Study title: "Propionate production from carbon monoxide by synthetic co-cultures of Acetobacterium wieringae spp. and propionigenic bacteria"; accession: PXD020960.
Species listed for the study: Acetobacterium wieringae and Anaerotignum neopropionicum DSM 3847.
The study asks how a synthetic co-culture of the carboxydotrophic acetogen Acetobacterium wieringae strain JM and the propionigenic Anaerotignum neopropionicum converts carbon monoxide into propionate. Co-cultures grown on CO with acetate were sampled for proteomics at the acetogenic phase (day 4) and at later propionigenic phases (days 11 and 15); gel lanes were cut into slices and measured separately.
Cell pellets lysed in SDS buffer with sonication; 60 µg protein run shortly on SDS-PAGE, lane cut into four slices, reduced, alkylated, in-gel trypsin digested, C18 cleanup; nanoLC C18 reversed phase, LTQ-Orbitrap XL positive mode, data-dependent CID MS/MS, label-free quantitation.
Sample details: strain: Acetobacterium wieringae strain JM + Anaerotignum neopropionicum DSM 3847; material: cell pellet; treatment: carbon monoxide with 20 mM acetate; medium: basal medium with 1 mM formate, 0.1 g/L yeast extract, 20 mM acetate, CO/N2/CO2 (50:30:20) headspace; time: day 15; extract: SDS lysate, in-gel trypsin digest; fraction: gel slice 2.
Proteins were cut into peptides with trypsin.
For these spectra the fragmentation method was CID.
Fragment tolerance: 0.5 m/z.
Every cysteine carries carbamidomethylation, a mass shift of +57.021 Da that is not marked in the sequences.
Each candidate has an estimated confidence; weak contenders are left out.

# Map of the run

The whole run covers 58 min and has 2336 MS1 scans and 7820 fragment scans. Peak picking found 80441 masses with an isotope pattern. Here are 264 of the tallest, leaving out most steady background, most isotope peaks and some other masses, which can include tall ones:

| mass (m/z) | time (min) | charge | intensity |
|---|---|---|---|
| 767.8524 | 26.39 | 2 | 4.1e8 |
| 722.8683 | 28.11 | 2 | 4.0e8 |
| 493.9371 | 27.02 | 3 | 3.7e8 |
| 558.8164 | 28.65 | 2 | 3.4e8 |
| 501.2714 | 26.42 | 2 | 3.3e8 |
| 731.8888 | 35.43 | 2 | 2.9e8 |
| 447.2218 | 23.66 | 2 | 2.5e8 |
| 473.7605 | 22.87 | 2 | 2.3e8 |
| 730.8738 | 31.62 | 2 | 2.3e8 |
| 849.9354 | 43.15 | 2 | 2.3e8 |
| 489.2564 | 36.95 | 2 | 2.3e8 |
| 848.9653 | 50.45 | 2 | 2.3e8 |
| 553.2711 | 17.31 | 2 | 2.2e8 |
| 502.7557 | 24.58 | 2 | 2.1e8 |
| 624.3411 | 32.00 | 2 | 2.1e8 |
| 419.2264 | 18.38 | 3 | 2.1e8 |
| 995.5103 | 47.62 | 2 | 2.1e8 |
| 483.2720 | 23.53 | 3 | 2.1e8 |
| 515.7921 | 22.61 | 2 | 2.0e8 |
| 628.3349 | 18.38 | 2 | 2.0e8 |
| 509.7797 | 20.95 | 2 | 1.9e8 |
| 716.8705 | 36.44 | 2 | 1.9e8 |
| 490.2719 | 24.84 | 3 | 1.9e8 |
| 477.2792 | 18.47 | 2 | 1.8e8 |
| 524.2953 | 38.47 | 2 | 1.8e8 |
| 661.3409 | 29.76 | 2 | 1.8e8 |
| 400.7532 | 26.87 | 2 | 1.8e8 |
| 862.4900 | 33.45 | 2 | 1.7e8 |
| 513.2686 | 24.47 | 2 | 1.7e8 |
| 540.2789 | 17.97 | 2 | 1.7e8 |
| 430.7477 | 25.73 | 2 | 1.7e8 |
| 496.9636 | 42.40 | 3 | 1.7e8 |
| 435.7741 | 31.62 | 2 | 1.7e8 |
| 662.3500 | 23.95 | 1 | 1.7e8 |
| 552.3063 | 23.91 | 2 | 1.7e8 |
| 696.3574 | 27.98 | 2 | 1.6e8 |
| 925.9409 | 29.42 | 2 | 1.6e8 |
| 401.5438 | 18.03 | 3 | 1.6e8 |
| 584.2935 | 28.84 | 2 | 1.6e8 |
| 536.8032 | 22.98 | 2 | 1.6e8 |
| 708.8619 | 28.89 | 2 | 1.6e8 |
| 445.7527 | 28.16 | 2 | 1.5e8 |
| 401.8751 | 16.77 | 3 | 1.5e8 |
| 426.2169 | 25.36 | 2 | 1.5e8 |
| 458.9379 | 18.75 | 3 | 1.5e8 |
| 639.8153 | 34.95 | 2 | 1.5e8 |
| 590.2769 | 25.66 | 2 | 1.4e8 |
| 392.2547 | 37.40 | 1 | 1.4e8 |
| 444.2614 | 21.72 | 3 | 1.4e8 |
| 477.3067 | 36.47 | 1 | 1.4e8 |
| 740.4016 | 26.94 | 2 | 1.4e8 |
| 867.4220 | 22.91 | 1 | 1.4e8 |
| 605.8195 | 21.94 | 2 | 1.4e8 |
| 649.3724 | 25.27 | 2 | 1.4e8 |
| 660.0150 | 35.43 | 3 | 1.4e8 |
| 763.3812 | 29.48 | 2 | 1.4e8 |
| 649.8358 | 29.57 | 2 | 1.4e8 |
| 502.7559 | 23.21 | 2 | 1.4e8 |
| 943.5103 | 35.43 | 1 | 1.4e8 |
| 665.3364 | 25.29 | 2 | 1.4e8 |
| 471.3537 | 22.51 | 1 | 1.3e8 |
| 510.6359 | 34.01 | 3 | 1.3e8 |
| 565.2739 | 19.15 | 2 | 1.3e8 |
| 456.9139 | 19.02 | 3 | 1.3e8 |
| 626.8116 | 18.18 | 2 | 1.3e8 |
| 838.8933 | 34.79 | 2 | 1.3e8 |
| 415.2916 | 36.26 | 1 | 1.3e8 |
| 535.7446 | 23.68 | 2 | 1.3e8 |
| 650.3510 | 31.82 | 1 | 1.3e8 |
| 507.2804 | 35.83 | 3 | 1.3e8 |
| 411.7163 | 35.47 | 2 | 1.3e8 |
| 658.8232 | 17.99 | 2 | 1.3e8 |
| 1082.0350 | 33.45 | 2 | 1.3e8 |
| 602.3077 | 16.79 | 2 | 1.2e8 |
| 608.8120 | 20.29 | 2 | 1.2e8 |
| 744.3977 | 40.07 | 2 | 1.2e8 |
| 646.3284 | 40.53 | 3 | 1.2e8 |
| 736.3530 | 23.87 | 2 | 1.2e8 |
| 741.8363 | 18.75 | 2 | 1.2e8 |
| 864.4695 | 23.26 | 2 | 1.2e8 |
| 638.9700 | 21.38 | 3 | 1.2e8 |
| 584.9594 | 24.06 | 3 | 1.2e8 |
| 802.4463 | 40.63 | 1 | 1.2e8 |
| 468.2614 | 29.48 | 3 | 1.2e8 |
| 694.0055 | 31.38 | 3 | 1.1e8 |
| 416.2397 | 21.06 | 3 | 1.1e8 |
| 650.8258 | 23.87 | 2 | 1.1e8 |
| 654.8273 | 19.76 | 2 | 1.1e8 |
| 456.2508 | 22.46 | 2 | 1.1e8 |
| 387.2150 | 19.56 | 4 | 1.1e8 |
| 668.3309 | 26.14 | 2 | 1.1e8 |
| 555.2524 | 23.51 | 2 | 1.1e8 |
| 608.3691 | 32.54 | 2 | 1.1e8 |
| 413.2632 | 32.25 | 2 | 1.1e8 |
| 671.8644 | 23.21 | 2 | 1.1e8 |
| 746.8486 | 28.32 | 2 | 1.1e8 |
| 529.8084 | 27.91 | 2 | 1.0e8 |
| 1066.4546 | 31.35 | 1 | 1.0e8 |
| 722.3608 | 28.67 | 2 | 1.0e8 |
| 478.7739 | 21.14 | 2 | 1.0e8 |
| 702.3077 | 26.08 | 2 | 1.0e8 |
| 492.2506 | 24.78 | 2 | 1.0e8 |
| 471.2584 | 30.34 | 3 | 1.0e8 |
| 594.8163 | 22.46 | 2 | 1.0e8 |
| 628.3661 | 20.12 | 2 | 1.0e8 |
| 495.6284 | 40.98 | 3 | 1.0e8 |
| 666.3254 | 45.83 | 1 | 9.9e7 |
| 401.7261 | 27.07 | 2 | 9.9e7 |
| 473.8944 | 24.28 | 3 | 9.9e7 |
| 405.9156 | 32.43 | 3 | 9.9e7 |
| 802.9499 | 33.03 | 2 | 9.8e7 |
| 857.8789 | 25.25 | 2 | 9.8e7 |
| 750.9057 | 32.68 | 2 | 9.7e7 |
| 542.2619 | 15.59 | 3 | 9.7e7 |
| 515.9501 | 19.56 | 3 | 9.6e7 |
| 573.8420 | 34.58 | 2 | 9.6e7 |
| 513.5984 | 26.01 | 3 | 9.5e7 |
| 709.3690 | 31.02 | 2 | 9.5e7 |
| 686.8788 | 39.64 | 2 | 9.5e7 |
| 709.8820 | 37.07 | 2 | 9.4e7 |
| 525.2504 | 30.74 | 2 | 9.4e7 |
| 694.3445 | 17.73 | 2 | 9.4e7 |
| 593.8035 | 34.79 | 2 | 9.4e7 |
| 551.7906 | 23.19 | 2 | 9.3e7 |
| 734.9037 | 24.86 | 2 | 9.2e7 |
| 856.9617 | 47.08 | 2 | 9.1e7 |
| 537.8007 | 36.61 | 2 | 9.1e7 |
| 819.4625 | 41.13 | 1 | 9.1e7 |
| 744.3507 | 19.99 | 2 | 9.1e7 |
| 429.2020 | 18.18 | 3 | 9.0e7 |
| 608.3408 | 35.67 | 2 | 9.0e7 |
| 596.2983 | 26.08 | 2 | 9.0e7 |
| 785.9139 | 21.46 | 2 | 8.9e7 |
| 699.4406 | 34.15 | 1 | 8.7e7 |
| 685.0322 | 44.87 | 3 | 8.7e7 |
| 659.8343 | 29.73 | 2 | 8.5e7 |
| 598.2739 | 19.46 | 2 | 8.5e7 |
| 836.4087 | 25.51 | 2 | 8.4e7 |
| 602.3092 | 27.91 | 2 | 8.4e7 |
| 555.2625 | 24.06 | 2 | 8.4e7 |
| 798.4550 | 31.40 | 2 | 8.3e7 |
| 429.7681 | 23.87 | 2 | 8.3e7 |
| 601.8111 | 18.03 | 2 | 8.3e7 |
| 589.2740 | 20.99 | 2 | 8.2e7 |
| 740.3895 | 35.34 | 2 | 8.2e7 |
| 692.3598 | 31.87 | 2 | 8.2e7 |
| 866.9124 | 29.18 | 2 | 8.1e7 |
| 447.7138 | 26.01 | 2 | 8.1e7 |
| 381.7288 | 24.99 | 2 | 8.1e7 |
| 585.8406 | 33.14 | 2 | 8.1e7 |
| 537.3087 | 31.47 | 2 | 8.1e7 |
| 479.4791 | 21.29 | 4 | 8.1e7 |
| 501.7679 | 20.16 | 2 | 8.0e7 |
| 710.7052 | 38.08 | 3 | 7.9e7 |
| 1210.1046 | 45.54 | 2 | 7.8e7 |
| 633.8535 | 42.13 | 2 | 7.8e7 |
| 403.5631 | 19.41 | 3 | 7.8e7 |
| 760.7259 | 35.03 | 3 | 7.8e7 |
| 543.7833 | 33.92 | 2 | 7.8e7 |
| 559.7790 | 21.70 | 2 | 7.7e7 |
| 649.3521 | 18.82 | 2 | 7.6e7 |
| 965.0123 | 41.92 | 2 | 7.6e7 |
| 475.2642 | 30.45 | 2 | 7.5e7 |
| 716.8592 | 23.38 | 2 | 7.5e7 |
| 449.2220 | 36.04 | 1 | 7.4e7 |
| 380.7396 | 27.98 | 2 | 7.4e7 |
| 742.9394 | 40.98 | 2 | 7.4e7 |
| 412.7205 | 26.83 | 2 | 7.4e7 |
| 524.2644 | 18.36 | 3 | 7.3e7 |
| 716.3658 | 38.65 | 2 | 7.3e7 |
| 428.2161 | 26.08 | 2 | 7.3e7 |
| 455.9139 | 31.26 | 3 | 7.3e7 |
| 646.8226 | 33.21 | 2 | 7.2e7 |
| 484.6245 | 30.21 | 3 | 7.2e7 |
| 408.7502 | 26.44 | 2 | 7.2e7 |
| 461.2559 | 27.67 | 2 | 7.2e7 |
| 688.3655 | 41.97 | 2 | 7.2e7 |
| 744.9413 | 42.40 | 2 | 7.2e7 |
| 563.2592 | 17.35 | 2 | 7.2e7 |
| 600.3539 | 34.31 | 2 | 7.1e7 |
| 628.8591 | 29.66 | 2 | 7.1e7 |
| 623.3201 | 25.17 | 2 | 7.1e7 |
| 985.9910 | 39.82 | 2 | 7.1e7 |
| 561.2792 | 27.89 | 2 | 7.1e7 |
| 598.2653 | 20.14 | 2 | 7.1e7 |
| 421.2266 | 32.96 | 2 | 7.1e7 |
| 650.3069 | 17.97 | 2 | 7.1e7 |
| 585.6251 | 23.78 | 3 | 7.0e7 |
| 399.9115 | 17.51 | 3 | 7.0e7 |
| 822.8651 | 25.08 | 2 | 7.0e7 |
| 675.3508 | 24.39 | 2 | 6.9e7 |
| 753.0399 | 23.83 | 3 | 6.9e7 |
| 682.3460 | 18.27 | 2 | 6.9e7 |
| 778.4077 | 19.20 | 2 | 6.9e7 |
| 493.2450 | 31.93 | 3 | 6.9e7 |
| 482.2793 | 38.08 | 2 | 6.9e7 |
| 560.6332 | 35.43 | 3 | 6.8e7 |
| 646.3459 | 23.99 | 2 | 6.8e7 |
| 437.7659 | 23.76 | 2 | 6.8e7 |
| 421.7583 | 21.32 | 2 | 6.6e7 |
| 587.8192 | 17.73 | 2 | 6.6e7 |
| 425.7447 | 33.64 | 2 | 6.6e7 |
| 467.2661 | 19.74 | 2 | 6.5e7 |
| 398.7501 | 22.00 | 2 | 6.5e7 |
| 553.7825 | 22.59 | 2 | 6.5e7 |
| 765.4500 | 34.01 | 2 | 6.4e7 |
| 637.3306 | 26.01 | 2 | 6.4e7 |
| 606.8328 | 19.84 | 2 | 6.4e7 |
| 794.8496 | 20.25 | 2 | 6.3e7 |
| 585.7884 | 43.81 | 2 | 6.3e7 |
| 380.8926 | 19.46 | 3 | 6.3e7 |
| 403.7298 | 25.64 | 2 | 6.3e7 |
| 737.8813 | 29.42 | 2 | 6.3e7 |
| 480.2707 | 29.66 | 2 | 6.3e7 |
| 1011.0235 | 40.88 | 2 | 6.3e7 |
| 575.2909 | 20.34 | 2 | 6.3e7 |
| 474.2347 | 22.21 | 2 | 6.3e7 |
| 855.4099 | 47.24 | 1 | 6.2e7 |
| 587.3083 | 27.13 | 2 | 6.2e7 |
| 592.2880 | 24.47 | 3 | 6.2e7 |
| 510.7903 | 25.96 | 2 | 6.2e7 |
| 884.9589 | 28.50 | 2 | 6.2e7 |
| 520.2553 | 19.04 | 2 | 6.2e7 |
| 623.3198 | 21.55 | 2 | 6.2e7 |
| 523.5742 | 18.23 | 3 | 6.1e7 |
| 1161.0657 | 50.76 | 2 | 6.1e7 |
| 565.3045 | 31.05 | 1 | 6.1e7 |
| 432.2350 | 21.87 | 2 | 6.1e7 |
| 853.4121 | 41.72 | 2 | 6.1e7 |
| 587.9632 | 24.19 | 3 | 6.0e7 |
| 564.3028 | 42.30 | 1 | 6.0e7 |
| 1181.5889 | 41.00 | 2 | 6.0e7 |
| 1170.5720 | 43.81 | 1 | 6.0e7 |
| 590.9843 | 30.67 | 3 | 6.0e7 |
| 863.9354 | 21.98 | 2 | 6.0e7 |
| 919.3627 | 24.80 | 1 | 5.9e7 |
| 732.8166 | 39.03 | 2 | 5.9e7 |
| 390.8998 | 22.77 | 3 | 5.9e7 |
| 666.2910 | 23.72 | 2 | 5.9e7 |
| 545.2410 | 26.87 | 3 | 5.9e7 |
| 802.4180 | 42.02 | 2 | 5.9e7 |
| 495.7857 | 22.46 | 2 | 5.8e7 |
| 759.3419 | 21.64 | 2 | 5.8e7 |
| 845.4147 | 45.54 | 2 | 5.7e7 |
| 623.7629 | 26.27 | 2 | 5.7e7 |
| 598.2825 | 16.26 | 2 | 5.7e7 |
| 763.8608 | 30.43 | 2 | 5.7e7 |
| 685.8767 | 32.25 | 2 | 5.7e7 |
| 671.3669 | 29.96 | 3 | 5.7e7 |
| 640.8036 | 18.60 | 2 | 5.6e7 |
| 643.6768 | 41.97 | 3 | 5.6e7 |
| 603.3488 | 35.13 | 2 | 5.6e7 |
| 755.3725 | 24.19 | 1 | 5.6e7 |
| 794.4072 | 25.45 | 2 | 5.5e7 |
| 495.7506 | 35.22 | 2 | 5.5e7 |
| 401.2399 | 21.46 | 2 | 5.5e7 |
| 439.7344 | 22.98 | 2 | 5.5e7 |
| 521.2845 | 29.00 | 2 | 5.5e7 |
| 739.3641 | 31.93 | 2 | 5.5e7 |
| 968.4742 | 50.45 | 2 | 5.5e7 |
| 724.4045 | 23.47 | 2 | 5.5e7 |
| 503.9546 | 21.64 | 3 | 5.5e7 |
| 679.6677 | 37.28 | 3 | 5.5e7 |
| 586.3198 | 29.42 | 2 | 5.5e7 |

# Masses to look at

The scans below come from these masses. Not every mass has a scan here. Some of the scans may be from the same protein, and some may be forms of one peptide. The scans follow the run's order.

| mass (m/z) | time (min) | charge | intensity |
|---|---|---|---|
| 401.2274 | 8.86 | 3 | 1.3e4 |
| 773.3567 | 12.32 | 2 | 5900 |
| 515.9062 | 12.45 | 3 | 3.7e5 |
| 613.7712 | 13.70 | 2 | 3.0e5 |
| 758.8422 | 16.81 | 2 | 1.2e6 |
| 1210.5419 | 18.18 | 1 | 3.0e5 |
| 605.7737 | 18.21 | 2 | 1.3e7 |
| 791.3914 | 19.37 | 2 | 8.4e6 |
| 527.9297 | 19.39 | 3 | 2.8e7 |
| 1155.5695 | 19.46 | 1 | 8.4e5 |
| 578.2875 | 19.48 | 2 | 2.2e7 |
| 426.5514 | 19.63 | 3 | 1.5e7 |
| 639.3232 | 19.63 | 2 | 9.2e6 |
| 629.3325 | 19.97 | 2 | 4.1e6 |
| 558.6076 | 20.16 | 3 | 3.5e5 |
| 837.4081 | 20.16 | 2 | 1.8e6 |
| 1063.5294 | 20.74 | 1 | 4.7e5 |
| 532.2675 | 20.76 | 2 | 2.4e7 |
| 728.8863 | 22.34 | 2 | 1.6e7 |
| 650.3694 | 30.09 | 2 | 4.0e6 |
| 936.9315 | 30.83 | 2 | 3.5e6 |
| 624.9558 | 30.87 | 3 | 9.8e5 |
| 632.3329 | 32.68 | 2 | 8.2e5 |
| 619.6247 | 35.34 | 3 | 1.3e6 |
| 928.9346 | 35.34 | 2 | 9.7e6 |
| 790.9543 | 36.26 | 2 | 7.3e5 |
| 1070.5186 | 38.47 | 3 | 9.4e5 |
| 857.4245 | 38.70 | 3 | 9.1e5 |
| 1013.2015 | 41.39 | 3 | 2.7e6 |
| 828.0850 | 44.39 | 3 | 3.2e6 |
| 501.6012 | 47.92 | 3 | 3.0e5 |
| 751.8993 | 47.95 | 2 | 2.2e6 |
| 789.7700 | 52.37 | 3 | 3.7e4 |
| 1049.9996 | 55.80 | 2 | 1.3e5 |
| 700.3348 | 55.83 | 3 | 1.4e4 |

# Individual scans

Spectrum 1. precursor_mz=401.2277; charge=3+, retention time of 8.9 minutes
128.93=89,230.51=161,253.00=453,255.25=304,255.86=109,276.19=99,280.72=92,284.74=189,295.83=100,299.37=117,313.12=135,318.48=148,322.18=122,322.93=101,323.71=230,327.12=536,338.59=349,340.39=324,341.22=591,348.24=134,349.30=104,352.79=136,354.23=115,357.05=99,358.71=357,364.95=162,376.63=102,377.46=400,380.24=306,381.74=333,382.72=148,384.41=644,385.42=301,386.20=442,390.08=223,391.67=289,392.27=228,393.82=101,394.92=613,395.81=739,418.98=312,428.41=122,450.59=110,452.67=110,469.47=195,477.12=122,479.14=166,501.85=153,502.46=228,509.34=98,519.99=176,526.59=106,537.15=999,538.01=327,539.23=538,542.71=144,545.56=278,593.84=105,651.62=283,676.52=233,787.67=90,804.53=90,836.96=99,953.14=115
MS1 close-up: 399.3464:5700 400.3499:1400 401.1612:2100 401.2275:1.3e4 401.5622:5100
Identified fragments: 539.23 = y4+ | 676.52 = y5+ | 338.59 = y5++ | 804.53 = y6+ | 452.67 = y7++ | 501.85 = y8++ | 537.15 = y9++ | 358.71 = y9+++ | 299.37 = b3+ | 380.24 = b4-H2O+
Sequences that fit:
* KAVVQHYQTK (99%)

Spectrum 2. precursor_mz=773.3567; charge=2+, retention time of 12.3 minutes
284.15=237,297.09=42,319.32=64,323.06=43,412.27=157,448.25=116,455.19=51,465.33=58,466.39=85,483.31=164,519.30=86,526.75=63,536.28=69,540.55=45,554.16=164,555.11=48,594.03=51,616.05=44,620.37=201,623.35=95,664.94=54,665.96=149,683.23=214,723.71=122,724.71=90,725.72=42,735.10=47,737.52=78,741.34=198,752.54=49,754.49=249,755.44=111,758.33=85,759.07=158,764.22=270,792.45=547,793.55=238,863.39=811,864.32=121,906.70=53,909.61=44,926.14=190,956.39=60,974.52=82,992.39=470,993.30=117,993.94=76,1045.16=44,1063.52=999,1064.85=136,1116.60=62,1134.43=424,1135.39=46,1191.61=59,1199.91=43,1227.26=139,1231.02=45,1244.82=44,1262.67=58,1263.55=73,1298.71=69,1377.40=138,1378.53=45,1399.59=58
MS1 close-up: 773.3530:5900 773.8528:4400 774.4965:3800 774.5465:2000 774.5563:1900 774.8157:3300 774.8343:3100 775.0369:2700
Identified fragments: 319.32 = y3+ | 448.25 = y4+ | 519.30 = y5+ | 620.37 = y6+ | 792.45 = y8+ | 863.39 = y9+ | 992.39 = y10+ | 1063.52 = y11+ | 1134.43 = y12+ | 1262.67 = y13+ | 1377.40 = y14+ | 284.15 = b3+ | 412.27 = b4+ | 483.31 = b5+ | 554.16 = b6+ | 683.23 = b7+ | 754.49 = b8+ | 926.14 = b10+ | 1227.26 = b13+ | 1298.71 = b14+ | 1399.59 = b15+ | 974.52 = y10-H2O+ | 1116.60 = y12-H2O+ | 465.33 = b5-H2O+ | 536.28 = b6-H2O+ | 455.19 = a5+ | 764.22 = precursor-H2O++ | 555.11 = b6+ isotope | 755.44 = b8+ isotope | 793.55 = y8+ isotope | 864.32 = y9+ isotope | 993.30 = y10+ isotope | 1135.39 = y12+ isotope | 1378.53 = y14+ isotope
Sequences that fit:
* PADQAAEAGDTAEATK (99%)

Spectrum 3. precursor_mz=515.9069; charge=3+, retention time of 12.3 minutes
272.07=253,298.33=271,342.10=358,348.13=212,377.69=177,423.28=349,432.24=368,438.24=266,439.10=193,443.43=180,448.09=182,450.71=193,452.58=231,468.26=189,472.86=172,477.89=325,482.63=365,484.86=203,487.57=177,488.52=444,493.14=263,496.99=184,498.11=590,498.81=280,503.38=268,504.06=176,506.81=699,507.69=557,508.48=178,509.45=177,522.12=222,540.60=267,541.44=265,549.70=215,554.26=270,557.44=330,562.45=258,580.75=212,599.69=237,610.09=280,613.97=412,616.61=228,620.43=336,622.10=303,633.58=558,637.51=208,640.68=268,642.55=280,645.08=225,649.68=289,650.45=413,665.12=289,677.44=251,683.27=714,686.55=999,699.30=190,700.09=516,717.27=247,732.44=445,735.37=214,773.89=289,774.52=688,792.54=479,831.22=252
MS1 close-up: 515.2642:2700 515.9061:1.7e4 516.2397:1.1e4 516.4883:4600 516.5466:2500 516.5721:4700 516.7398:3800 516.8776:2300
The same neutral mass as scan 2, in a different charge state and at about the same time. Recurring here: scan 2's b6+, b7+, y6+ and y8+.
Identified fragments: 620.43 = y6+ | 735.37 = y7+ | 792.54 = y8+ | 432.24 = y9++ | 496.99 = y10++ | 554.26 = b6+ | 683.27 = b7+ | 377.69 = b8++
Sequences that fit:
* PADQAAEAGDTAEATK (90%)

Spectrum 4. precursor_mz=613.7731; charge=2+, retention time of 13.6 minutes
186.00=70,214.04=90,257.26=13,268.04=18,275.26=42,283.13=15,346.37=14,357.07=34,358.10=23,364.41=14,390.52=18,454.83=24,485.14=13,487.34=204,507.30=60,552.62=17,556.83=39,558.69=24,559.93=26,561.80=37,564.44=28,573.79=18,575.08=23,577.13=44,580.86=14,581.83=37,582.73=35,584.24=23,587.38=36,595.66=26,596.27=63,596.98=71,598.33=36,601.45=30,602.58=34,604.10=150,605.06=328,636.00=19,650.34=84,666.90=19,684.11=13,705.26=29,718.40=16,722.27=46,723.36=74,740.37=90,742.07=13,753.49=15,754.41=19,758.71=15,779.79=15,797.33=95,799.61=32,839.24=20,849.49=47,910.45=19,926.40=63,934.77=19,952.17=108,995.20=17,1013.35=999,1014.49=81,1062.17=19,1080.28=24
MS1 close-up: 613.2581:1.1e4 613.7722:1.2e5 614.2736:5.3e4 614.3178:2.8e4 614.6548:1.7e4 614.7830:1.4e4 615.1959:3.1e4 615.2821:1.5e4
Identified fragments: 275.26 = y2+ | 487.34 = y4+ | 650.34 = y5+ | 797.33 = y6+ | 926.40 = y7+ | 1013.35 = y8+ | 507.30 = y8++ | 556.83 = y9++ | 214.04 = b2+ | 577.13 = b5+ | 740.37 = b6+ | 952.17 = b8+ | 1080.28 = b9+ | 722.27 = b6-H2O+ | 723.36 = b6-NH3+ | 186.00 = a2+ | 605.06 = precursor-H2O++ | 1014.49 = y8+ isotope
Sequences that fit:
* NVSEM[Oxidation]YPDQK (99%)

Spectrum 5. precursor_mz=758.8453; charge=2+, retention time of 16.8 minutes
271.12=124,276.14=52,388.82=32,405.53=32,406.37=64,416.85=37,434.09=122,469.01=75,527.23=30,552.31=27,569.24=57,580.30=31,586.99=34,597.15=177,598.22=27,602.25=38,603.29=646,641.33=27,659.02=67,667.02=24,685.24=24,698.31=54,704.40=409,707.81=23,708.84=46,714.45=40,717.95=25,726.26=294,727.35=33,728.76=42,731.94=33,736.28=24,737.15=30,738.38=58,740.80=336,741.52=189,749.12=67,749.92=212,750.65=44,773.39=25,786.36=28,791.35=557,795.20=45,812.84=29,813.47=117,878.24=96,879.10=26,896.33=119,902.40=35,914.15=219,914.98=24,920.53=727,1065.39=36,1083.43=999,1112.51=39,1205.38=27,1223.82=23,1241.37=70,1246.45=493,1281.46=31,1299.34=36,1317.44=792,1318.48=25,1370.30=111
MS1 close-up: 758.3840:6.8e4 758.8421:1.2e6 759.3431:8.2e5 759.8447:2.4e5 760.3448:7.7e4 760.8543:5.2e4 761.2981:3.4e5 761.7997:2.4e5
Identified fragments: 276.14 = y2+ | 603.29 = y5+ | 704.40 = y6+ | 791.35 = y7+ | 920.53 = y8+ | 1083.43 = y9+ | 1246.45 = y10+ | 1317.44 = y11+ | 271.12 = b3+ | 434.09 = b4+ | 597.15 = b5+ | 726.26 = b6+ | 813.47 = b7+ | 914.15 = b8+ | 1112.51 = b10+ | 1241.37 = b11+ | 1370.30 = b12+ | 773.39 = y7-H2O+ | 902.40 = y8-H2O+ | 1065.39 = y9-H2O+ | 580.30 = b5-NH3+ | 795.20 = b7-H2O+ | 896.33 = b8-H2O+ | 569.24 = a5+ | 698.31 = a6+ | 749.92 = precursor-H2O++ | 598.22 = b5+ isotope | 727.35 = b6+ isotope | 914.98 = b8+ isotope | 1318.48 = y11+ isotope
Sequences that fit:
* AQAYYESTPTEEK (99%)

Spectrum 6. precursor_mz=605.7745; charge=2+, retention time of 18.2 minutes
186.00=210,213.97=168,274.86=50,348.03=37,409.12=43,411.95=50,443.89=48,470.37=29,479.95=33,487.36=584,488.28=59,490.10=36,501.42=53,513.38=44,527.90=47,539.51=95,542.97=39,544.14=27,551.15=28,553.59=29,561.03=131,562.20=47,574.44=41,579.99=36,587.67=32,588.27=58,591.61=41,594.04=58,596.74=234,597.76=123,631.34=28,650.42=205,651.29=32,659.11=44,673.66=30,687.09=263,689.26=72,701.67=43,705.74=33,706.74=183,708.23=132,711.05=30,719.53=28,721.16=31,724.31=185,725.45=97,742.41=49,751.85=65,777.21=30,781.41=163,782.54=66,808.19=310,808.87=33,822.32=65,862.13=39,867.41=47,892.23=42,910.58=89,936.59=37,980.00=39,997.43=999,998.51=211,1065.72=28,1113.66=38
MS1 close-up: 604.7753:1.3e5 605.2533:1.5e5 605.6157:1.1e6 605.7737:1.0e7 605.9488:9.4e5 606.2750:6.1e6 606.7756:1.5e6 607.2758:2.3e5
Relative to scan 4, the neutral mass is about 16.00 Da lighter. The peaks in common include scan 4's b2+, y4+ and y5+. Shifted by that mass: that scan's b5+ to 561.03, b6+ to 724.31, b8+ to 936.59, y6+ to 781.41, y7+ to 910.58.
Identified fragments: 487.36 = y4+ | 650.42 = y5+ | 781.41 = y6+ | 910.58 = y7+ | 997.43 = y8+ | 213.97 = b2+ | 561.03 = b5+ | 724.31 = b6+ | 936.59 = b8+ | 186.00 = a2+ | 596.74 = precursor-H2O++ | 488.28 = y4+ isotope | 562.20 = b5+ isotope | 651.29 = y5+ isotope | 725.45 = b6+ isotope | 782.54 = y6+ isotope | 998.51 = y8+ isotope
Sequences that fit:
* NVSEMYPDQK (99%)

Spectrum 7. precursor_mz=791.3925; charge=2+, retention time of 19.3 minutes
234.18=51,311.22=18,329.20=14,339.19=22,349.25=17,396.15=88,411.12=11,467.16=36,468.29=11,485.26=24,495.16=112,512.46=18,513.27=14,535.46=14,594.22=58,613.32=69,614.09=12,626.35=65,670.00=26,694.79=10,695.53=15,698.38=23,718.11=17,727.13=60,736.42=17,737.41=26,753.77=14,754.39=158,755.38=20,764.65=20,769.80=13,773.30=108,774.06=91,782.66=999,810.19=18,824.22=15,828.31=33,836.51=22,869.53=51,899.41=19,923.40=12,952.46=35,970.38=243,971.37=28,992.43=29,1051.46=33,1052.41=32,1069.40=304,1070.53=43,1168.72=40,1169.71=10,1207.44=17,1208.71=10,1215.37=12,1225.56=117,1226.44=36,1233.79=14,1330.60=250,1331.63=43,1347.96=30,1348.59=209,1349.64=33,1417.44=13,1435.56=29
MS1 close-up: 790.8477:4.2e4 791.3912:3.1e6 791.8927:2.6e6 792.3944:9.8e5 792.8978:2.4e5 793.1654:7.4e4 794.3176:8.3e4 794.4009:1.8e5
Identified fragments: 234.18 = y2+ | 626.35 = y5+ | 754.39 = y6+ | 869.53 = y7+ | 970.38 = y8+ | 1069.40 = y9+ | 1168.72 = y10+ | 1225.56 = y11+ | 613.32 = y11++ | 670.00 = y12++ | 698.38 = y13++ | 727.13 = y14++ | 828.31 = b9+ | 1070.53 = b11+ | 1348.59 = b13+ | 1435.56 = b14+ | 737.41 = y6-NH3+ | 952.46 = y8-H2O+ | 1051.46 = y9-H2O+ | 339.19 = b4-H2O+ | 396.15 = b5-H2O+ | 594.22 = b7-H2O+ | 1330.60 = b13-H2O+ | 485.26 = a6+ | 495.16 = y4-NH3+ or b6-H2O+ | 782.66 = precursor-H2O++ | 755.38 = y6+ isotope | 971.37 = y8+ isotope | 1169.71 = y10+ isotope | 1226.44 = y11+ isotope | 1349.64 = b13+ isotope
Sequences that fit:
* EGGIGVVTDKNYDSK (99%)

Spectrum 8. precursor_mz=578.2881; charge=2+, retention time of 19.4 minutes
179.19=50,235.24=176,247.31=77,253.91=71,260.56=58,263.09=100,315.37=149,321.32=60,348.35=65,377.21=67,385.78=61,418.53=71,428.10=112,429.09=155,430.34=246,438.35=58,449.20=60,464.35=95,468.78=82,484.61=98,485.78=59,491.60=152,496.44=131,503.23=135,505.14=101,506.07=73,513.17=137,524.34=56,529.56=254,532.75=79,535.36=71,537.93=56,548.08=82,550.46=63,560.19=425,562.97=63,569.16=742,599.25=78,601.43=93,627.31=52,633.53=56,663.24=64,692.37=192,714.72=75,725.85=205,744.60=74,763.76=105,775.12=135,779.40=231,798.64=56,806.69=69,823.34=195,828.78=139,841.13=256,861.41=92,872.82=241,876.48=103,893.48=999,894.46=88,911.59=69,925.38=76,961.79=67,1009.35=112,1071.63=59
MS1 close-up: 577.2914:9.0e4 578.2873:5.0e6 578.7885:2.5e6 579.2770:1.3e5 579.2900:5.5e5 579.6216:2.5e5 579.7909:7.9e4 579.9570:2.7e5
Identified fragments: 315.37 = y3+ | 430.34 = y4+ | 692.37 = y6+ | 779.40 = y7+ | 893.48 = y8+ | 263.09 = b2+ | 377.21 = b3+ | 464.35 = b4+ | 627.31 = b5+ | 1009.35 = b9+ | 876.48 = y8-NH3+ | 823.34 = b7-H2O+ | 235.24 = a2+ | 599.25 = a5+ | 569.16 = precursor-H2O++ | 894.46 = y8+ isotope
Sequences that fit:
* YVNSYVDPAK (99%)

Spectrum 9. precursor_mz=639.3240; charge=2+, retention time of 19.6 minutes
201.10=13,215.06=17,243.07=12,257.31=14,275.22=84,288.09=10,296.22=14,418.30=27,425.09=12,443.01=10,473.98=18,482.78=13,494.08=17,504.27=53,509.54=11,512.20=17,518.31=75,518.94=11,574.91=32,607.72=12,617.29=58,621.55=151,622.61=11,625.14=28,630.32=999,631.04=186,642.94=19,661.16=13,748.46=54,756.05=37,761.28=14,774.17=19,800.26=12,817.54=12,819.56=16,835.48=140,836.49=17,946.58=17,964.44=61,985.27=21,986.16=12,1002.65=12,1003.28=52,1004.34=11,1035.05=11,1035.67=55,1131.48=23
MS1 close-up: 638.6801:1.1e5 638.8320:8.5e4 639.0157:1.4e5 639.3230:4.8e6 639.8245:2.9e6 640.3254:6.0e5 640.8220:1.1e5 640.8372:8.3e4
Identified fragments: 275.22 = y2+ | 504.27 = y4+ | 617.29 = y5+ | 748.46 = y6+ | 835.48 = y7+ | 418.30 = y7++ | 964.44 = y8+ | 1035.67 = y9+ | 518.31 = y9++ | 574.91 = y10++ | 1003.28 = b9+ | 985.27 = b9-H2O+ | 630.32 = precursor-H2O++ | 836.49 = y7+ isotope | 986.16 = b9-H2O+ isotope | 1004.34 = b9+ isotope
Sequences that fit:
* ELAESMINDKK (99%)

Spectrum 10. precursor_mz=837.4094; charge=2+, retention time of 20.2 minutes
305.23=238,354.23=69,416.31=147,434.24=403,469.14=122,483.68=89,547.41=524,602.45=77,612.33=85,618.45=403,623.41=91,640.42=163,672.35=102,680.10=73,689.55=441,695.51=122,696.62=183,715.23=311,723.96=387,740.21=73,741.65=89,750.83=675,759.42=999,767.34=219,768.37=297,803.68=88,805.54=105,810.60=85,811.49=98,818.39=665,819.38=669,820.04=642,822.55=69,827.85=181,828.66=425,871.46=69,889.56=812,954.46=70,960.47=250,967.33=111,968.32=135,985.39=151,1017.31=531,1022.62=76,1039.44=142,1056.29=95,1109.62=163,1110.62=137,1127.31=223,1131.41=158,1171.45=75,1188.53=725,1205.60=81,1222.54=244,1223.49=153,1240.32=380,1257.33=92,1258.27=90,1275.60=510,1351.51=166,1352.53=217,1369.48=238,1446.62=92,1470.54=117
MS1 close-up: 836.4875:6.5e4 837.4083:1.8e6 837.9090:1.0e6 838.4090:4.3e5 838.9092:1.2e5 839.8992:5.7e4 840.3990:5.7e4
Identified fragments: 305.23 = y3+ | 434.24 = y4+ | 547.41 = y5+ | 618.45 = y6+ | 689.55 = y7+ | 818.39 = y8+ | 889.56 = y9+ | 960.47 = y10+ | 1017.31 = y11+ | 1131.41 = y12+ | 1188.53 = y13+ | 1275.60 = y14+ | 695.51 = y15++ | 1446.62 = y16+ | 723.96 = y16++ | 759.42 = y17++ | 985.39 = b12+ | 1056.29 = b13+ | 1127.31 = b14+ | 1369.48 = b16+ | 1470.54 = b17+ | 672.35 = y7-NH3+ | 871.46 = y9-H2O+ | 1171.45 = y13-NH3+ | 469.14 = b6-NH3+ | 640.42 = b8-NH3+ | 767.34 = b10-H2O+ | 768.37 = b10-NH3+ | 967.33 = b12-H2O+ | 968.32 = b12-NH3+ | 1039.44 = b13-NH3+ | 1109.62 = b14-H2O+ | 1222.54 = b15-H2O+ | 1351.51 = b16-H2O+ | 1352.53 = b16-NH3+ | 828.66 = precursor-H2O++ | 1110.62 = b14-H2O+ isotope | 1223.49 = b15-H2O+ isotope
Sequences that fit:
* GVAGNSGNGAAEAALETGK (99%)

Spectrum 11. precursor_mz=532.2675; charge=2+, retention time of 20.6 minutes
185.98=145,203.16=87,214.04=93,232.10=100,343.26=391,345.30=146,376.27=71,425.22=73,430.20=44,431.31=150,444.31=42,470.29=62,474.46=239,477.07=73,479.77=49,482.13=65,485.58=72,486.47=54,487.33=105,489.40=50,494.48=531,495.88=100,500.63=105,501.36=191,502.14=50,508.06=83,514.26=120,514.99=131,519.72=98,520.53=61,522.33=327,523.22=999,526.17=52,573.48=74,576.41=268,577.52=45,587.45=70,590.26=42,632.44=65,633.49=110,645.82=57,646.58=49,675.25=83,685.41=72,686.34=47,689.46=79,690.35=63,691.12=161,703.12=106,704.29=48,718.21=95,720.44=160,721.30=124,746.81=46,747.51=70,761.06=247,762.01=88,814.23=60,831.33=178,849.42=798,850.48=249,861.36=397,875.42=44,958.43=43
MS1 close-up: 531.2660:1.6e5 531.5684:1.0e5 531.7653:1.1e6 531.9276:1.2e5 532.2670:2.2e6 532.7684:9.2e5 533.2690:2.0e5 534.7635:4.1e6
Identified fragments: 232.10 = y2+ | 345.30 = y3+ | 444.31 = y4+ | 573.48 = y5+ | 720.44 = y6+ | 849.42 = y7+ | 214.04 = b2+ | 343.26 = b3+ | 494.48 = b8++ | 523.22 = precursor-H2O++ | 850.48 = y7+ isotope
Sequences that fit:
* NVEM[Oxidation]EVIRG with an M+1 precursor (90%)

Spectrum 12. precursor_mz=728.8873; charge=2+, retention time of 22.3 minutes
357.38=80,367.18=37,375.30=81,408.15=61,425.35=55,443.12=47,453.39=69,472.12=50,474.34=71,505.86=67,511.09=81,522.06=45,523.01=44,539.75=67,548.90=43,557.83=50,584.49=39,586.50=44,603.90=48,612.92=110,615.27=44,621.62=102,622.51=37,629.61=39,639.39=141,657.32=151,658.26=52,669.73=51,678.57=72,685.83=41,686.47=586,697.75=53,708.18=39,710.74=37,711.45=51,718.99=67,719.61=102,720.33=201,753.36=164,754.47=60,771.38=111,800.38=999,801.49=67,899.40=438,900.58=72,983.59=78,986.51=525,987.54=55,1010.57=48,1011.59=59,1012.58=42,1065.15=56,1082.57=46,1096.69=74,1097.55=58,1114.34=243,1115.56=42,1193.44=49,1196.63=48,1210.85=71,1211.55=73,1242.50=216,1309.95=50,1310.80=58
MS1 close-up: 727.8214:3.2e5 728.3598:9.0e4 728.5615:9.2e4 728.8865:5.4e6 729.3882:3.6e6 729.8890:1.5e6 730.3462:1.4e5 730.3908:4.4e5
Identified fragments: 375.30 = y3+ | 474.34 = y4+ | 686.47 = y6+ | 800.38 = y7+ | 899.40 = y8+ | 986.51 = y9+ | 1114.34 = y10+ | 1242.50 = y12+ | 621.62 = y12++ | 657.32 = b7+ | 771.38 = b8+ | 983.59 = b10+ | 1082.57 = b11+ | 1211.55 = b12+ | 1310.80 = b13+ | 357.38 = y3-H2O+ | 1096.69 = y10-H2O+ | 612.92 = y12-H2O++ | 639.39 = b7-H2O+ | 753.36 = b8-H2O+ | 1193.44 = b12-H2O+ | 719.61 = precursor-H2O++ | 658.26 = b7+ isotope | 801.49 = y7+ isotope | 900.58 = y8+ isotope | 987.54 = y9+ isotope
Sequences that fit:
* TLGAQSVNPDVEVK (99%)

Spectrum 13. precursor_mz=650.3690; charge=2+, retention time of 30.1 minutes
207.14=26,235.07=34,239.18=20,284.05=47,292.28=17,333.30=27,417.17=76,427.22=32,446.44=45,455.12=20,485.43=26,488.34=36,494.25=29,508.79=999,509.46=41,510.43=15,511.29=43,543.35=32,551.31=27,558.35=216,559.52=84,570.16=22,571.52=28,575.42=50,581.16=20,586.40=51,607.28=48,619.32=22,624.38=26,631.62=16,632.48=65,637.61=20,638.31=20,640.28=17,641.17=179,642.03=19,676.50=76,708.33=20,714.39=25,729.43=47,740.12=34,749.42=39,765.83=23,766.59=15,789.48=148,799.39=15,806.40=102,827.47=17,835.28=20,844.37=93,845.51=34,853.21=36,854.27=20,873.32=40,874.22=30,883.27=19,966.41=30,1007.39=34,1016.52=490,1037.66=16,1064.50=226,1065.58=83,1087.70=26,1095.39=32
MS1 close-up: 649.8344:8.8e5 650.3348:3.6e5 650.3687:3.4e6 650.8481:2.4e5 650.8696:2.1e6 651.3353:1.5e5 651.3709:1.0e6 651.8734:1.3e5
Identified fragments: 417.17 = y4+ | 488.34 = y5+ | 575.42 = y6+ | 789.48 = y8+ | 1016.52 = y10+ | 508.79 = y10++ | 1087.70 = y11+ | 511.29 = b5+ | 624.38 = b6+ | 558.35 = y6-NH3+ | 494.25 = b5-NH3+ | 641.17 = precursor-H2O++ | 559.52 = y6-NH3+ isotope
Sequences that fit:
* LVANILTSAGANR (99%)

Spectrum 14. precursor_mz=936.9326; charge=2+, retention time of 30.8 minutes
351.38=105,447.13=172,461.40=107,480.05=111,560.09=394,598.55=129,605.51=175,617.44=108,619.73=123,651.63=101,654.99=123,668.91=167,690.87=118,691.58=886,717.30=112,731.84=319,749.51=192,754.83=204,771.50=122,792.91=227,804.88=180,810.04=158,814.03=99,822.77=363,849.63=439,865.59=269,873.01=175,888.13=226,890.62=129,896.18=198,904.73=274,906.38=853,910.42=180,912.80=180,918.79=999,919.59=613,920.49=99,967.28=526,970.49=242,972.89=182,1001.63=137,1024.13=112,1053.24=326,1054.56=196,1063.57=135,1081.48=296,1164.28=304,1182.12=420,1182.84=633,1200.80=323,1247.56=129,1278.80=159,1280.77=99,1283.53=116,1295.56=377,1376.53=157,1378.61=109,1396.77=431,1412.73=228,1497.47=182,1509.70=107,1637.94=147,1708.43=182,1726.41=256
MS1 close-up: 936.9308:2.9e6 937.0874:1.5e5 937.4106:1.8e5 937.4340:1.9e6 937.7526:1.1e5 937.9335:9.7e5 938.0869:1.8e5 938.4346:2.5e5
Identified fragments: 461.40 = y4+ | 849.63 = y8+ | 906.38 = y9+ | 1053.24 = y10+ | 1295.56 = y12+ | 1396.77 = y13+ | 1497.47 = y14+ | 749.51 = y14++ | 822.77 = y15++ | 967.28 = b8+ | 1081.48 = b10+ | 1283.53 = b12+ | 1412.73 = b13+ | 1378.61 = y13-H2O+ | 814.03 = y15-H2O++ | 560.09 = b5-H2O+ | 1063.57 = b10-H2O+ | 1509.70 = b14-H2O+ | 691.58 = b6+ or y6+
Sequences that fit:
* IDFTTIEM[Oxidation]GGTTEDQAK (99%)

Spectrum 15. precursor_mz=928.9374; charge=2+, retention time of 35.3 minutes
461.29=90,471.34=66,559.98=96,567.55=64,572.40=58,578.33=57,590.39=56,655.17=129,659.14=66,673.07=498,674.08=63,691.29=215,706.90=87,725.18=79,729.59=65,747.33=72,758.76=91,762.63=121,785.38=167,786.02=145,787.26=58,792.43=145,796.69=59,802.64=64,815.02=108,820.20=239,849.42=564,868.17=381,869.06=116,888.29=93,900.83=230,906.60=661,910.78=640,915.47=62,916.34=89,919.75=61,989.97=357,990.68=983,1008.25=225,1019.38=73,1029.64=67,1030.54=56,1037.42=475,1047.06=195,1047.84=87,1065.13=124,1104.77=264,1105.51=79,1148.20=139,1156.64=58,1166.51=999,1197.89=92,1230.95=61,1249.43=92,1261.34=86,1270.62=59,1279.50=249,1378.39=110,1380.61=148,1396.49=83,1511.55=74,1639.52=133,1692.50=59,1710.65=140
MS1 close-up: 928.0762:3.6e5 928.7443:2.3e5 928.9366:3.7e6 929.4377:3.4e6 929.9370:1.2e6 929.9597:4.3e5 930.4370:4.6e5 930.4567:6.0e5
Relative to scan 14, this peptide measures about 15.99 Da lighter. Shared peaks include scan 14's y4+, y8+ and y9+. Moved by the same mass, divided by the ion's charge: scan 14's b13+ to 1396.49, y10+ to 1037.42, y12+ to 1279.50, y13+ to 1380.61, y15++ to 815.02.
Identified fragments: 461.29 = y4+ | 590.39 = y5+ | 792.43 = y7+ | 849.42 = y8+ | 906.60 = y9+ | 1037.42 = y10+ | 1279.50 = y12+ | 1380.61 = y13+ | 815.02 = y15++ | 578.33 = b5+ | 820.20 = b7+ | 1008.25 = b9+ | 1396.49 = b13+ | 1511.55 = b14+ | 1639.52 = b15+ | 1710.65 = b16+ | 572.40 = y5-H2O+ | 888.29 = y9-H2O+ | 1019.38 = y10-H2O+ | 1249.43 = b12-H2O+ | 691.29 = y6+ or b6+ | 1166.51 = y11+ or b11+ | 919.75 = precursor-H2O++
Sequences that fit:
* IDFTTIEMGGTTEDQAK (99%)

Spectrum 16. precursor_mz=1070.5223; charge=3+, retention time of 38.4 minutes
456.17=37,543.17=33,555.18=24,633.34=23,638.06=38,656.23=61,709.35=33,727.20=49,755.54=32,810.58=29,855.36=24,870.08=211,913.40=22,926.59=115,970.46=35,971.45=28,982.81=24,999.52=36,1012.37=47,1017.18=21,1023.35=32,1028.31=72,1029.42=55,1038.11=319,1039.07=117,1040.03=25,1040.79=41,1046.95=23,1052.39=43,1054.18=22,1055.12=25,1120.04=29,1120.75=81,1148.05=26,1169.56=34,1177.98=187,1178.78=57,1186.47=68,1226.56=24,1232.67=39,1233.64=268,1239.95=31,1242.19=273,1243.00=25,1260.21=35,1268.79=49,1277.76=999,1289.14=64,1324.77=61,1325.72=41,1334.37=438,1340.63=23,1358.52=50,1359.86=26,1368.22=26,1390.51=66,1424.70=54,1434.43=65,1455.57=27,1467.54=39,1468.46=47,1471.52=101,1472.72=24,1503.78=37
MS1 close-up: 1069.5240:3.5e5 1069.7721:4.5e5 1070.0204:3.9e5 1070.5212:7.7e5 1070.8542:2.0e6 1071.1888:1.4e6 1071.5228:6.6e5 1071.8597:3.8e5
Identified fragments: 1028.31 = y11+ | 1186.47 = y13+ | 870.08 = y18++ | 926.59 = y19++ | 982.81 = y20++ | 1120.75 = y22++ | 1177.98 = y23++ | 1242.19 = y24++ | 1277.76 = y25++ | 1334.37 = y26++ | 1390.51 = y27++ | 543.17 = b6+ | 656.23 = b7+ | 727.20 = b8+ | 855.36 = b9+ | 970.46 = b10+ | 1358.52 = b13+ | 1471.52 = b14+ | 1012.37 = b19++ | 1120.04 = b22++ | 1289.14 = b25++ | 1424.70 = b28++ | 1233.64 = y24-NH3++ | 1029.42 = y11+ isotope
Sequences that fit:
* AAAESLLAQDCDIITQHADSAGPQLAAESAGK (99%)

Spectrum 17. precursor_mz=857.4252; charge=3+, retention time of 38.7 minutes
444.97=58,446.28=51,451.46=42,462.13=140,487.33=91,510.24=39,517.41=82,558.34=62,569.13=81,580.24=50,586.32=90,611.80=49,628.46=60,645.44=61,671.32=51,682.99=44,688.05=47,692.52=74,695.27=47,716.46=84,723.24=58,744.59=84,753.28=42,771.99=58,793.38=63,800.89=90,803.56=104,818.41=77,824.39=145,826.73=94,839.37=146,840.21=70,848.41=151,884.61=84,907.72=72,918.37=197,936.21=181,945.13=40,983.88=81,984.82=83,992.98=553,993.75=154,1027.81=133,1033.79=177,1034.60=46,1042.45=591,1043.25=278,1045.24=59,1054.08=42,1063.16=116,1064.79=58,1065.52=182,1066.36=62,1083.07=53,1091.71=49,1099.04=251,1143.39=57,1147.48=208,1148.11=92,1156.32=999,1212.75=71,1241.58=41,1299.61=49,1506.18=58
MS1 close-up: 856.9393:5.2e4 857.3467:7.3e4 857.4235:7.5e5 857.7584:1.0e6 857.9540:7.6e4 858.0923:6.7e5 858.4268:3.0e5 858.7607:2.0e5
Identified fragments: 446.28 = y4+ | 517.41 = y5+ | 645.44 = y6+ | 716.46 = y7+ | 803.56 = y8+ | 918.37 = y9+ | 1065.52 = y10+ | 1299.61 = y12+ | 771.99 = y14++ | 907.72 = y17++ | 936.21 = y18++ | 992.98 = y19++ | 1042.45 = y20++ | 1099.04 = y21++ | 1156.32 = y22++ | 487.33 = b4+ | 586.32 = b5+ | 1143.39 = b11+ | 826.73 = b15++ | 884.61 = b16++ | 1027.81 = b19++ | 1063.16 = b20++ | 1091.71 = b21++ | 1148.11 = b22++ | 744.59 = b14-H2O++ | 1054.08 = b20-H2O++ | 558.34 = a5+ | 848.41 = y16-NH3++ or y16-H2O++ | 1066.36 = y10+ isotope
Sequences that fit:
* VCNLVNGTLGDKSFFDSAQAGLEK (99%)

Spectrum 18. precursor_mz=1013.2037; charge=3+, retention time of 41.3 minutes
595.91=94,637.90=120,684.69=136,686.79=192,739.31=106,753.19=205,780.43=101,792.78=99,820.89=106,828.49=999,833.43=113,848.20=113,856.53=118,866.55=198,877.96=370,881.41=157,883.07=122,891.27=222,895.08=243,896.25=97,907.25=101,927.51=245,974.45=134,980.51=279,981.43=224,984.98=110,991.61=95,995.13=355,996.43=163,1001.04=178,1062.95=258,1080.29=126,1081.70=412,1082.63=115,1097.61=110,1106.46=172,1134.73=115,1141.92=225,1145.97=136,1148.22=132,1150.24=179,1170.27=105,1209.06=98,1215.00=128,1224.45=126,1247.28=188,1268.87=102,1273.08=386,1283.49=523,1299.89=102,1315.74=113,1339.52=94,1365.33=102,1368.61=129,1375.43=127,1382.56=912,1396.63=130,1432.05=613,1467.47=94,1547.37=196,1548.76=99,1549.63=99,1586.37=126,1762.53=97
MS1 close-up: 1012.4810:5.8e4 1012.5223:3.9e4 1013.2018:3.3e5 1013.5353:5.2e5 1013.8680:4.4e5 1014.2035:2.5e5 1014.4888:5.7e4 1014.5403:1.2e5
Identified fragments: 974.45 = y8+ | 828.49 = y15++ | 877.96 = y16++ | 927.51 = y17++ | 1062.95 = y20++ | 1106.46 = y21++ | 1150.24 = y22++ | 739.31 = b8+ | 1283.49 = b14+ | 1382.56 = b15+ | 883.07 = b19++ | 1432.05 = b29++ | 1368.61 = y12-H2O+
Sequences that fit:
* VAAAIEAISSGDVVVPTAIGNQTDDVQQLR (60%)

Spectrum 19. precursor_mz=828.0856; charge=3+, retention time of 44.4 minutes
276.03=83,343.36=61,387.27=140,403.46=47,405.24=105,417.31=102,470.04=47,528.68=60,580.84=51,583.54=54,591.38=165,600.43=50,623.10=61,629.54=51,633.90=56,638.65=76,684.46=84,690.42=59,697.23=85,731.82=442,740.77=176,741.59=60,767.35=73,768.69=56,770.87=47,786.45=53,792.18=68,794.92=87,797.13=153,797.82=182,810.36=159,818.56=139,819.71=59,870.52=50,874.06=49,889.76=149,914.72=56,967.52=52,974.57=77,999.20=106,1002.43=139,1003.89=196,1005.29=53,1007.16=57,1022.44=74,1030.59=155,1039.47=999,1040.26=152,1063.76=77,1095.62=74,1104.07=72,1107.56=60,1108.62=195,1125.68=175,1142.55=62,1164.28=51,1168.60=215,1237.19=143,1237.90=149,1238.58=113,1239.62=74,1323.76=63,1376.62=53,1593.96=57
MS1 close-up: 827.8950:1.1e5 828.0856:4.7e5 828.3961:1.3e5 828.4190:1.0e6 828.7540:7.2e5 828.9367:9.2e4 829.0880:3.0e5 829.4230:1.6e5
Identified fragments: 276.03 = y2+ | 405.24 = y3+ | 818.56 = y7+ | 1002.43 = y9+ | 591.38 = b5+ | 633.90 = b11++ | 684.46 = b12++ | 740.77 = b13++ | 1593.96 = b14+ | 797.82 = b14++ | 1003.89 = b18++ | 1039.47 = b19++ | 1104.07 = b20++ | 1168.60 = b21++ | 387.27 = y3-H2O+ | 731.82 = b13-H2O++ | 1030.59 = b19-H2O++ | 819.71 = y7+ isotope
Sequences that fit:
* AVQEYFGDKVETIIAENVAEEK (99%)

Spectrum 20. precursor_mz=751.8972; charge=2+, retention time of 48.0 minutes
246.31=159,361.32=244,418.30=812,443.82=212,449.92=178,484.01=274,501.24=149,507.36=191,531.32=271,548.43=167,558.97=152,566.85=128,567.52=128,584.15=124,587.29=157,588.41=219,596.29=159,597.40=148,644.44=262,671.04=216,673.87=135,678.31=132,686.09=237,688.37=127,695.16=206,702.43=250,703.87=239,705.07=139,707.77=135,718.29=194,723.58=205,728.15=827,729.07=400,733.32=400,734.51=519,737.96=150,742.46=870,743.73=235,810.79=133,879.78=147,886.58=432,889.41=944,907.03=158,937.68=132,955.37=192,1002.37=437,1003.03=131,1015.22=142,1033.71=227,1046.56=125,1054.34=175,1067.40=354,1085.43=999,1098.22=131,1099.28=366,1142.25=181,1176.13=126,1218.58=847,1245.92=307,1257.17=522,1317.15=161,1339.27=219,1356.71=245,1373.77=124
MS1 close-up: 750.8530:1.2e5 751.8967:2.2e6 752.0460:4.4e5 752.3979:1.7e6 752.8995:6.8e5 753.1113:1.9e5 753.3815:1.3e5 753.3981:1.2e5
Identified fragments: 246.31 = y2+ | 361.32 = y3+ | 418.30 = y4+ | 531.32 = y5+ | 644.44 = y6+ | 889.41 = y8+ | 1002.37 = y9+ | 1218.58 = y11+ | 501.24 = b5+ | 1085.43 = b10+ | 1356.71 = b13+ | 484.01 = b5-NH3+ | 596.29 = b6-H2O+ | 955.37 = b9-NH3+ | 742.46 = precursor-H2O++
Sequences that fit:
* ANVSEIMNIIGDVK (99%)

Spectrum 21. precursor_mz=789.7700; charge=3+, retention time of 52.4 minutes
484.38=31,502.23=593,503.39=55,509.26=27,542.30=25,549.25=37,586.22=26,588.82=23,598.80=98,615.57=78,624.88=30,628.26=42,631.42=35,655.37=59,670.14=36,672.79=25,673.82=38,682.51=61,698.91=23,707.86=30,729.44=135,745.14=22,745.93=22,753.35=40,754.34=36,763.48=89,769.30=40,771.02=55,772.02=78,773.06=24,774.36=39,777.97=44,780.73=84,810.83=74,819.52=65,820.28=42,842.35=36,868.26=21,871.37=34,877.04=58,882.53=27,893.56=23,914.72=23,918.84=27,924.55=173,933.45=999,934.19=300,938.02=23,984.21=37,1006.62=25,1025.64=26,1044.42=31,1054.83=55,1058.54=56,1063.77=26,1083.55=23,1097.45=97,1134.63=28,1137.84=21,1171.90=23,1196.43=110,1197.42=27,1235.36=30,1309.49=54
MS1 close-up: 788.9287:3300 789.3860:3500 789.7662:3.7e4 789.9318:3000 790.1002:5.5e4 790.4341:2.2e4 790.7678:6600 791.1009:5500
Identified fragments: 502.23 = y4+ | 729.44 = y6+ | 842.35 = y7+ | 1058.54 = y9+ | 628.26 = b6+ | 871.37 = b8+ | 1097.45 = b10+ | 1196.43 = b11+ | 598.80 = b11++ | 763.48 = b14++ | 933.45 = b17++ | 924.55 = b17-H2O++ | 503.39 = y4+ isotope | 1197.42 = b11+ isotope
Sequences that fit:
* IQDSAINELLVLDTINLPEEK (90%)

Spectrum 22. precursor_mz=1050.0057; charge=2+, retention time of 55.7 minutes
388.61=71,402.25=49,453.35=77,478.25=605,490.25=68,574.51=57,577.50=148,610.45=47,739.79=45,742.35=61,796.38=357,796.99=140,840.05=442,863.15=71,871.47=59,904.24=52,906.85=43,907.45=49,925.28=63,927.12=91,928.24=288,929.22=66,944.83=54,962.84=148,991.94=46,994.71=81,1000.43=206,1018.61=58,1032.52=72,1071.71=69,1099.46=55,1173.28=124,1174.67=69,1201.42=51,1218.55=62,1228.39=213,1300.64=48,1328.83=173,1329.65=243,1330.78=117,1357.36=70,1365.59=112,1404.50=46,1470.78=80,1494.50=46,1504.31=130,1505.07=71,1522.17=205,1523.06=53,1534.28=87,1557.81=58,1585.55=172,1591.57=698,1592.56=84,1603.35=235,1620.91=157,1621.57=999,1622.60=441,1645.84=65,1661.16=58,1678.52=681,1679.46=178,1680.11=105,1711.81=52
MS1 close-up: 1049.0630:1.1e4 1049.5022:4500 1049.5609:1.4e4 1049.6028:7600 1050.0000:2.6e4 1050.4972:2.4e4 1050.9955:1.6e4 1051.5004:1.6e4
Identified fragments: 478.25 = y4+ | 871.47 = y7+ | 1000.43 = y8+ | 1218.55 = y10+ | 1365.59 = y11+ | 1591.57 = y13+ | 796.38 = y13++ | 1678.52 = y14+ | 840.05 = y14++ | 962.84 = y16++ | 1099.46 = b10+ | 1228.39 = b11+ | 1621.57 = b14+ | 1201.42 = y10-NH3+ | 490.25 = b5-H2O+ | 863.15 = b8-H2O+ | 1357.36 = b12-H2O+ | 1592.56 = y13+ isotope | 1622.60 = b14+ isotope | 1679.46 = y14+ isotope
Sequences that fit:
* SSFVSPEM[Oxidation]FAEFFVPAYK (90%)

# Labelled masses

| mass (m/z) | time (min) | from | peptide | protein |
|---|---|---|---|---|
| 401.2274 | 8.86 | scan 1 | KAVVQHYQTK | alaA |
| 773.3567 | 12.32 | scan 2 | PADQAAEAGDTAEATK | Purine-binding protein (A0A136WJ53) |
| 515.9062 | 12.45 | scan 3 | PADQAAEAGDTAEATK | Purine-binding protein (A0A136WJ53) |
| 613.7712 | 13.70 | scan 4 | NVSEM[Oxidation]YPDQK | Membrane lipoprotein TpN38(B) (A0A136WFR7) |
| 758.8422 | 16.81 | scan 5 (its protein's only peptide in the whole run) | AQAYYESTPTEEK | Phosphomethylpyrimidine synthase (A0A1F2PGK8) (rests on one peptide) |
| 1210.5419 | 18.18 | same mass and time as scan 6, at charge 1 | NVSEMYPDQK | Membrane lipoprotein TpN38(B) (A0A136WFR7) |
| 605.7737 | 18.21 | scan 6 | NVSEMYPDQK | Membrane lipoprotein TpN38(B) (A0A136WFR7) |
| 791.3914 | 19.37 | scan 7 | EGGIGVVTDKNYDSK | Membrane lipoprotein TpN38(B) (A0A136WFR7) |
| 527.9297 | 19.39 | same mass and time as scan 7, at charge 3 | EGGIGVVTDKNYDSK | Membrane lipoprotein TpN38(B) (A0A136WFR7) |
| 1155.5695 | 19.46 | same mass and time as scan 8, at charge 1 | YVNSYVDPAK | Membrane lipoprotein TpN38(B) (A0A136WFR7) |
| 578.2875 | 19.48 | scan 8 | YVNSYVDPAK | Membrane lipoprotein TpN38(B) (A0A136WFR7) |
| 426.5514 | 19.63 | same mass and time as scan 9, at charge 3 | ELAESMINDKK | Membrane lipoprotein TpN38(B) (A0A136WFR7) |
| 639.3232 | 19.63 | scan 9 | ELAESMINDKK | Membrane lipoprotein TpN38(B) (A0A136WFR7) |
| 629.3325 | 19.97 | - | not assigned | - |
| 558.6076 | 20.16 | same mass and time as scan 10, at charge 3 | GVAGNSGNGAAEAALETGK | Membrane lipoprotein TpN38(B) (A0A136WFR7) |
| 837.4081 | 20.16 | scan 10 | GVAGNSGNGAAEAALETGK | Membrane lipoprotein TpN38(B) (A0A136WFR7) |
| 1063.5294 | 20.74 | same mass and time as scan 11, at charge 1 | NVEM[Oxidation]EVIRG with an M+1 precursor | - |
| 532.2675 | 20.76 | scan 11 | NVEM[Oxidation]EVIRG with an M+1 precursor | - |
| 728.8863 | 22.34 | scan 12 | TLGAQSVNPDVEVK | Purine-binding protein (A0A136WJ53) |
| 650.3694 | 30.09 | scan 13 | LVANILTSAGANR | Ribose-phosphate pyrophosphokinase (A0A136WBG1) |
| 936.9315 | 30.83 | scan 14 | IDFTTIEM[Oxidation]GGTTEDQAK | Membrane lipoprotein TpN38(B) (A0A136WFR7) |
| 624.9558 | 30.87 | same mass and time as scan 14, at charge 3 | IDFTTIEM[Oxidation]GGTTEDQAK | Membrane lipoprotein TpN38(B) (A0A136WFR7) |
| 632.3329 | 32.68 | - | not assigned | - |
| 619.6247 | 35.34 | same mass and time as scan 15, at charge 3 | IDFTTIEMGGTTEDQAK | Membrane lipoprotein TpN38(B) (A0A136WFR7) |
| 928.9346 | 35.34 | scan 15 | IDFTTIEMGGTTEDQAK | Membrane lipoprotein TpN38(B) (A0A136WFR7) |
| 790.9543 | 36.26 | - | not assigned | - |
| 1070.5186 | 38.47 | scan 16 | AAAESLLAQDCDIITQHADSAGPQLAAESAGK | Purine-binding protein (A0A136WJ53) |
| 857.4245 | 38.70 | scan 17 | VCNLVNGTLGDKSFFDSAQAGLEK | Membrane lipoprotein TpN38(B) (A0A136WFR7) |
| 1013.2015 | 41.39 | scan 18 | VAAAIEAISSGDVVVPTAIGNQTDDVQQLR (uncertain) | Membrane lipoprotein TpN38(B) (A0A136WFR7), if the peptide is right |
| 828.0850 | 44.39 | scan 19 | AVQEYFGDKVETIIAENVAEEK | Purine-binding protein (A0A136WJ53) |
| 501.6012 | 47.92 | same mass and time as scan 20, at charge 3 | ANVSEIMNIIGDVK | Ribose-phosphate pyrophosphokinase (A0A136WBG1) |
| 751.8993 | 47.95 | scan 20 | ANVSEIMNIIGDVK | Ribose-phosphate pyrophosphokinase (A0A136WBG1) |
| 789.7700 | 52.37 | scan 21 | IQDSAINELLVLDTINLPEEK | Ribose-phosphate pyrophosphokinase (A0A136WBG1) |
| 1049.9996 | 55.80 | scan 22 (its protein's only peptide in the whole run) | SSFVSPEM[Oxidation]FAEFFVPAYK | Uroporphyrinogen decarboxylase (A0A5D0WQN5) (rests on one peptide) |
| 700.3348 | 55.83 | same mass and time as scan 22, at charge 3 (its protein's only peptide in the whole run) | SSFVSPEM[Oxidation]FAEFFVPAYK | Uroporphyrinogen decarboxylase (A0A5D0WQN5) (rests on one peptide) |

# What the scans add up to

- Scans 2, 3, 12, 16 and 19: 4 peptides of Purine-binding protein (CLNEO_05690, A0A136WJ53, Anaerotignum neopropionicum). These scans cover residues 31-46, 70-91, 191-204 and 219-250 of its 376 residues.
- Scans 4, 6, 7, 8, 9, 10, 14, 15 and 17: 7 peptides of Membrane lipoprotein TpN38(B) (CLNEO_12610, A0A136WFR7, Anaerotignum neopropionicum). These scans cover residues 45-68, 75-91, 121-130, 215-224, 227-237, 243-261 and 319-333 of its 376 residues. Scan 18 may belong here too.
- Scans 13, 20 and 21: 3 peptides of Ribose-phosphate pyrophosphokinase (prs_2, A0A136WBG1, Anaerotignum neopropionicum). These scans cover residues 116-128, 205-218 and 267-287 of its 319 residues.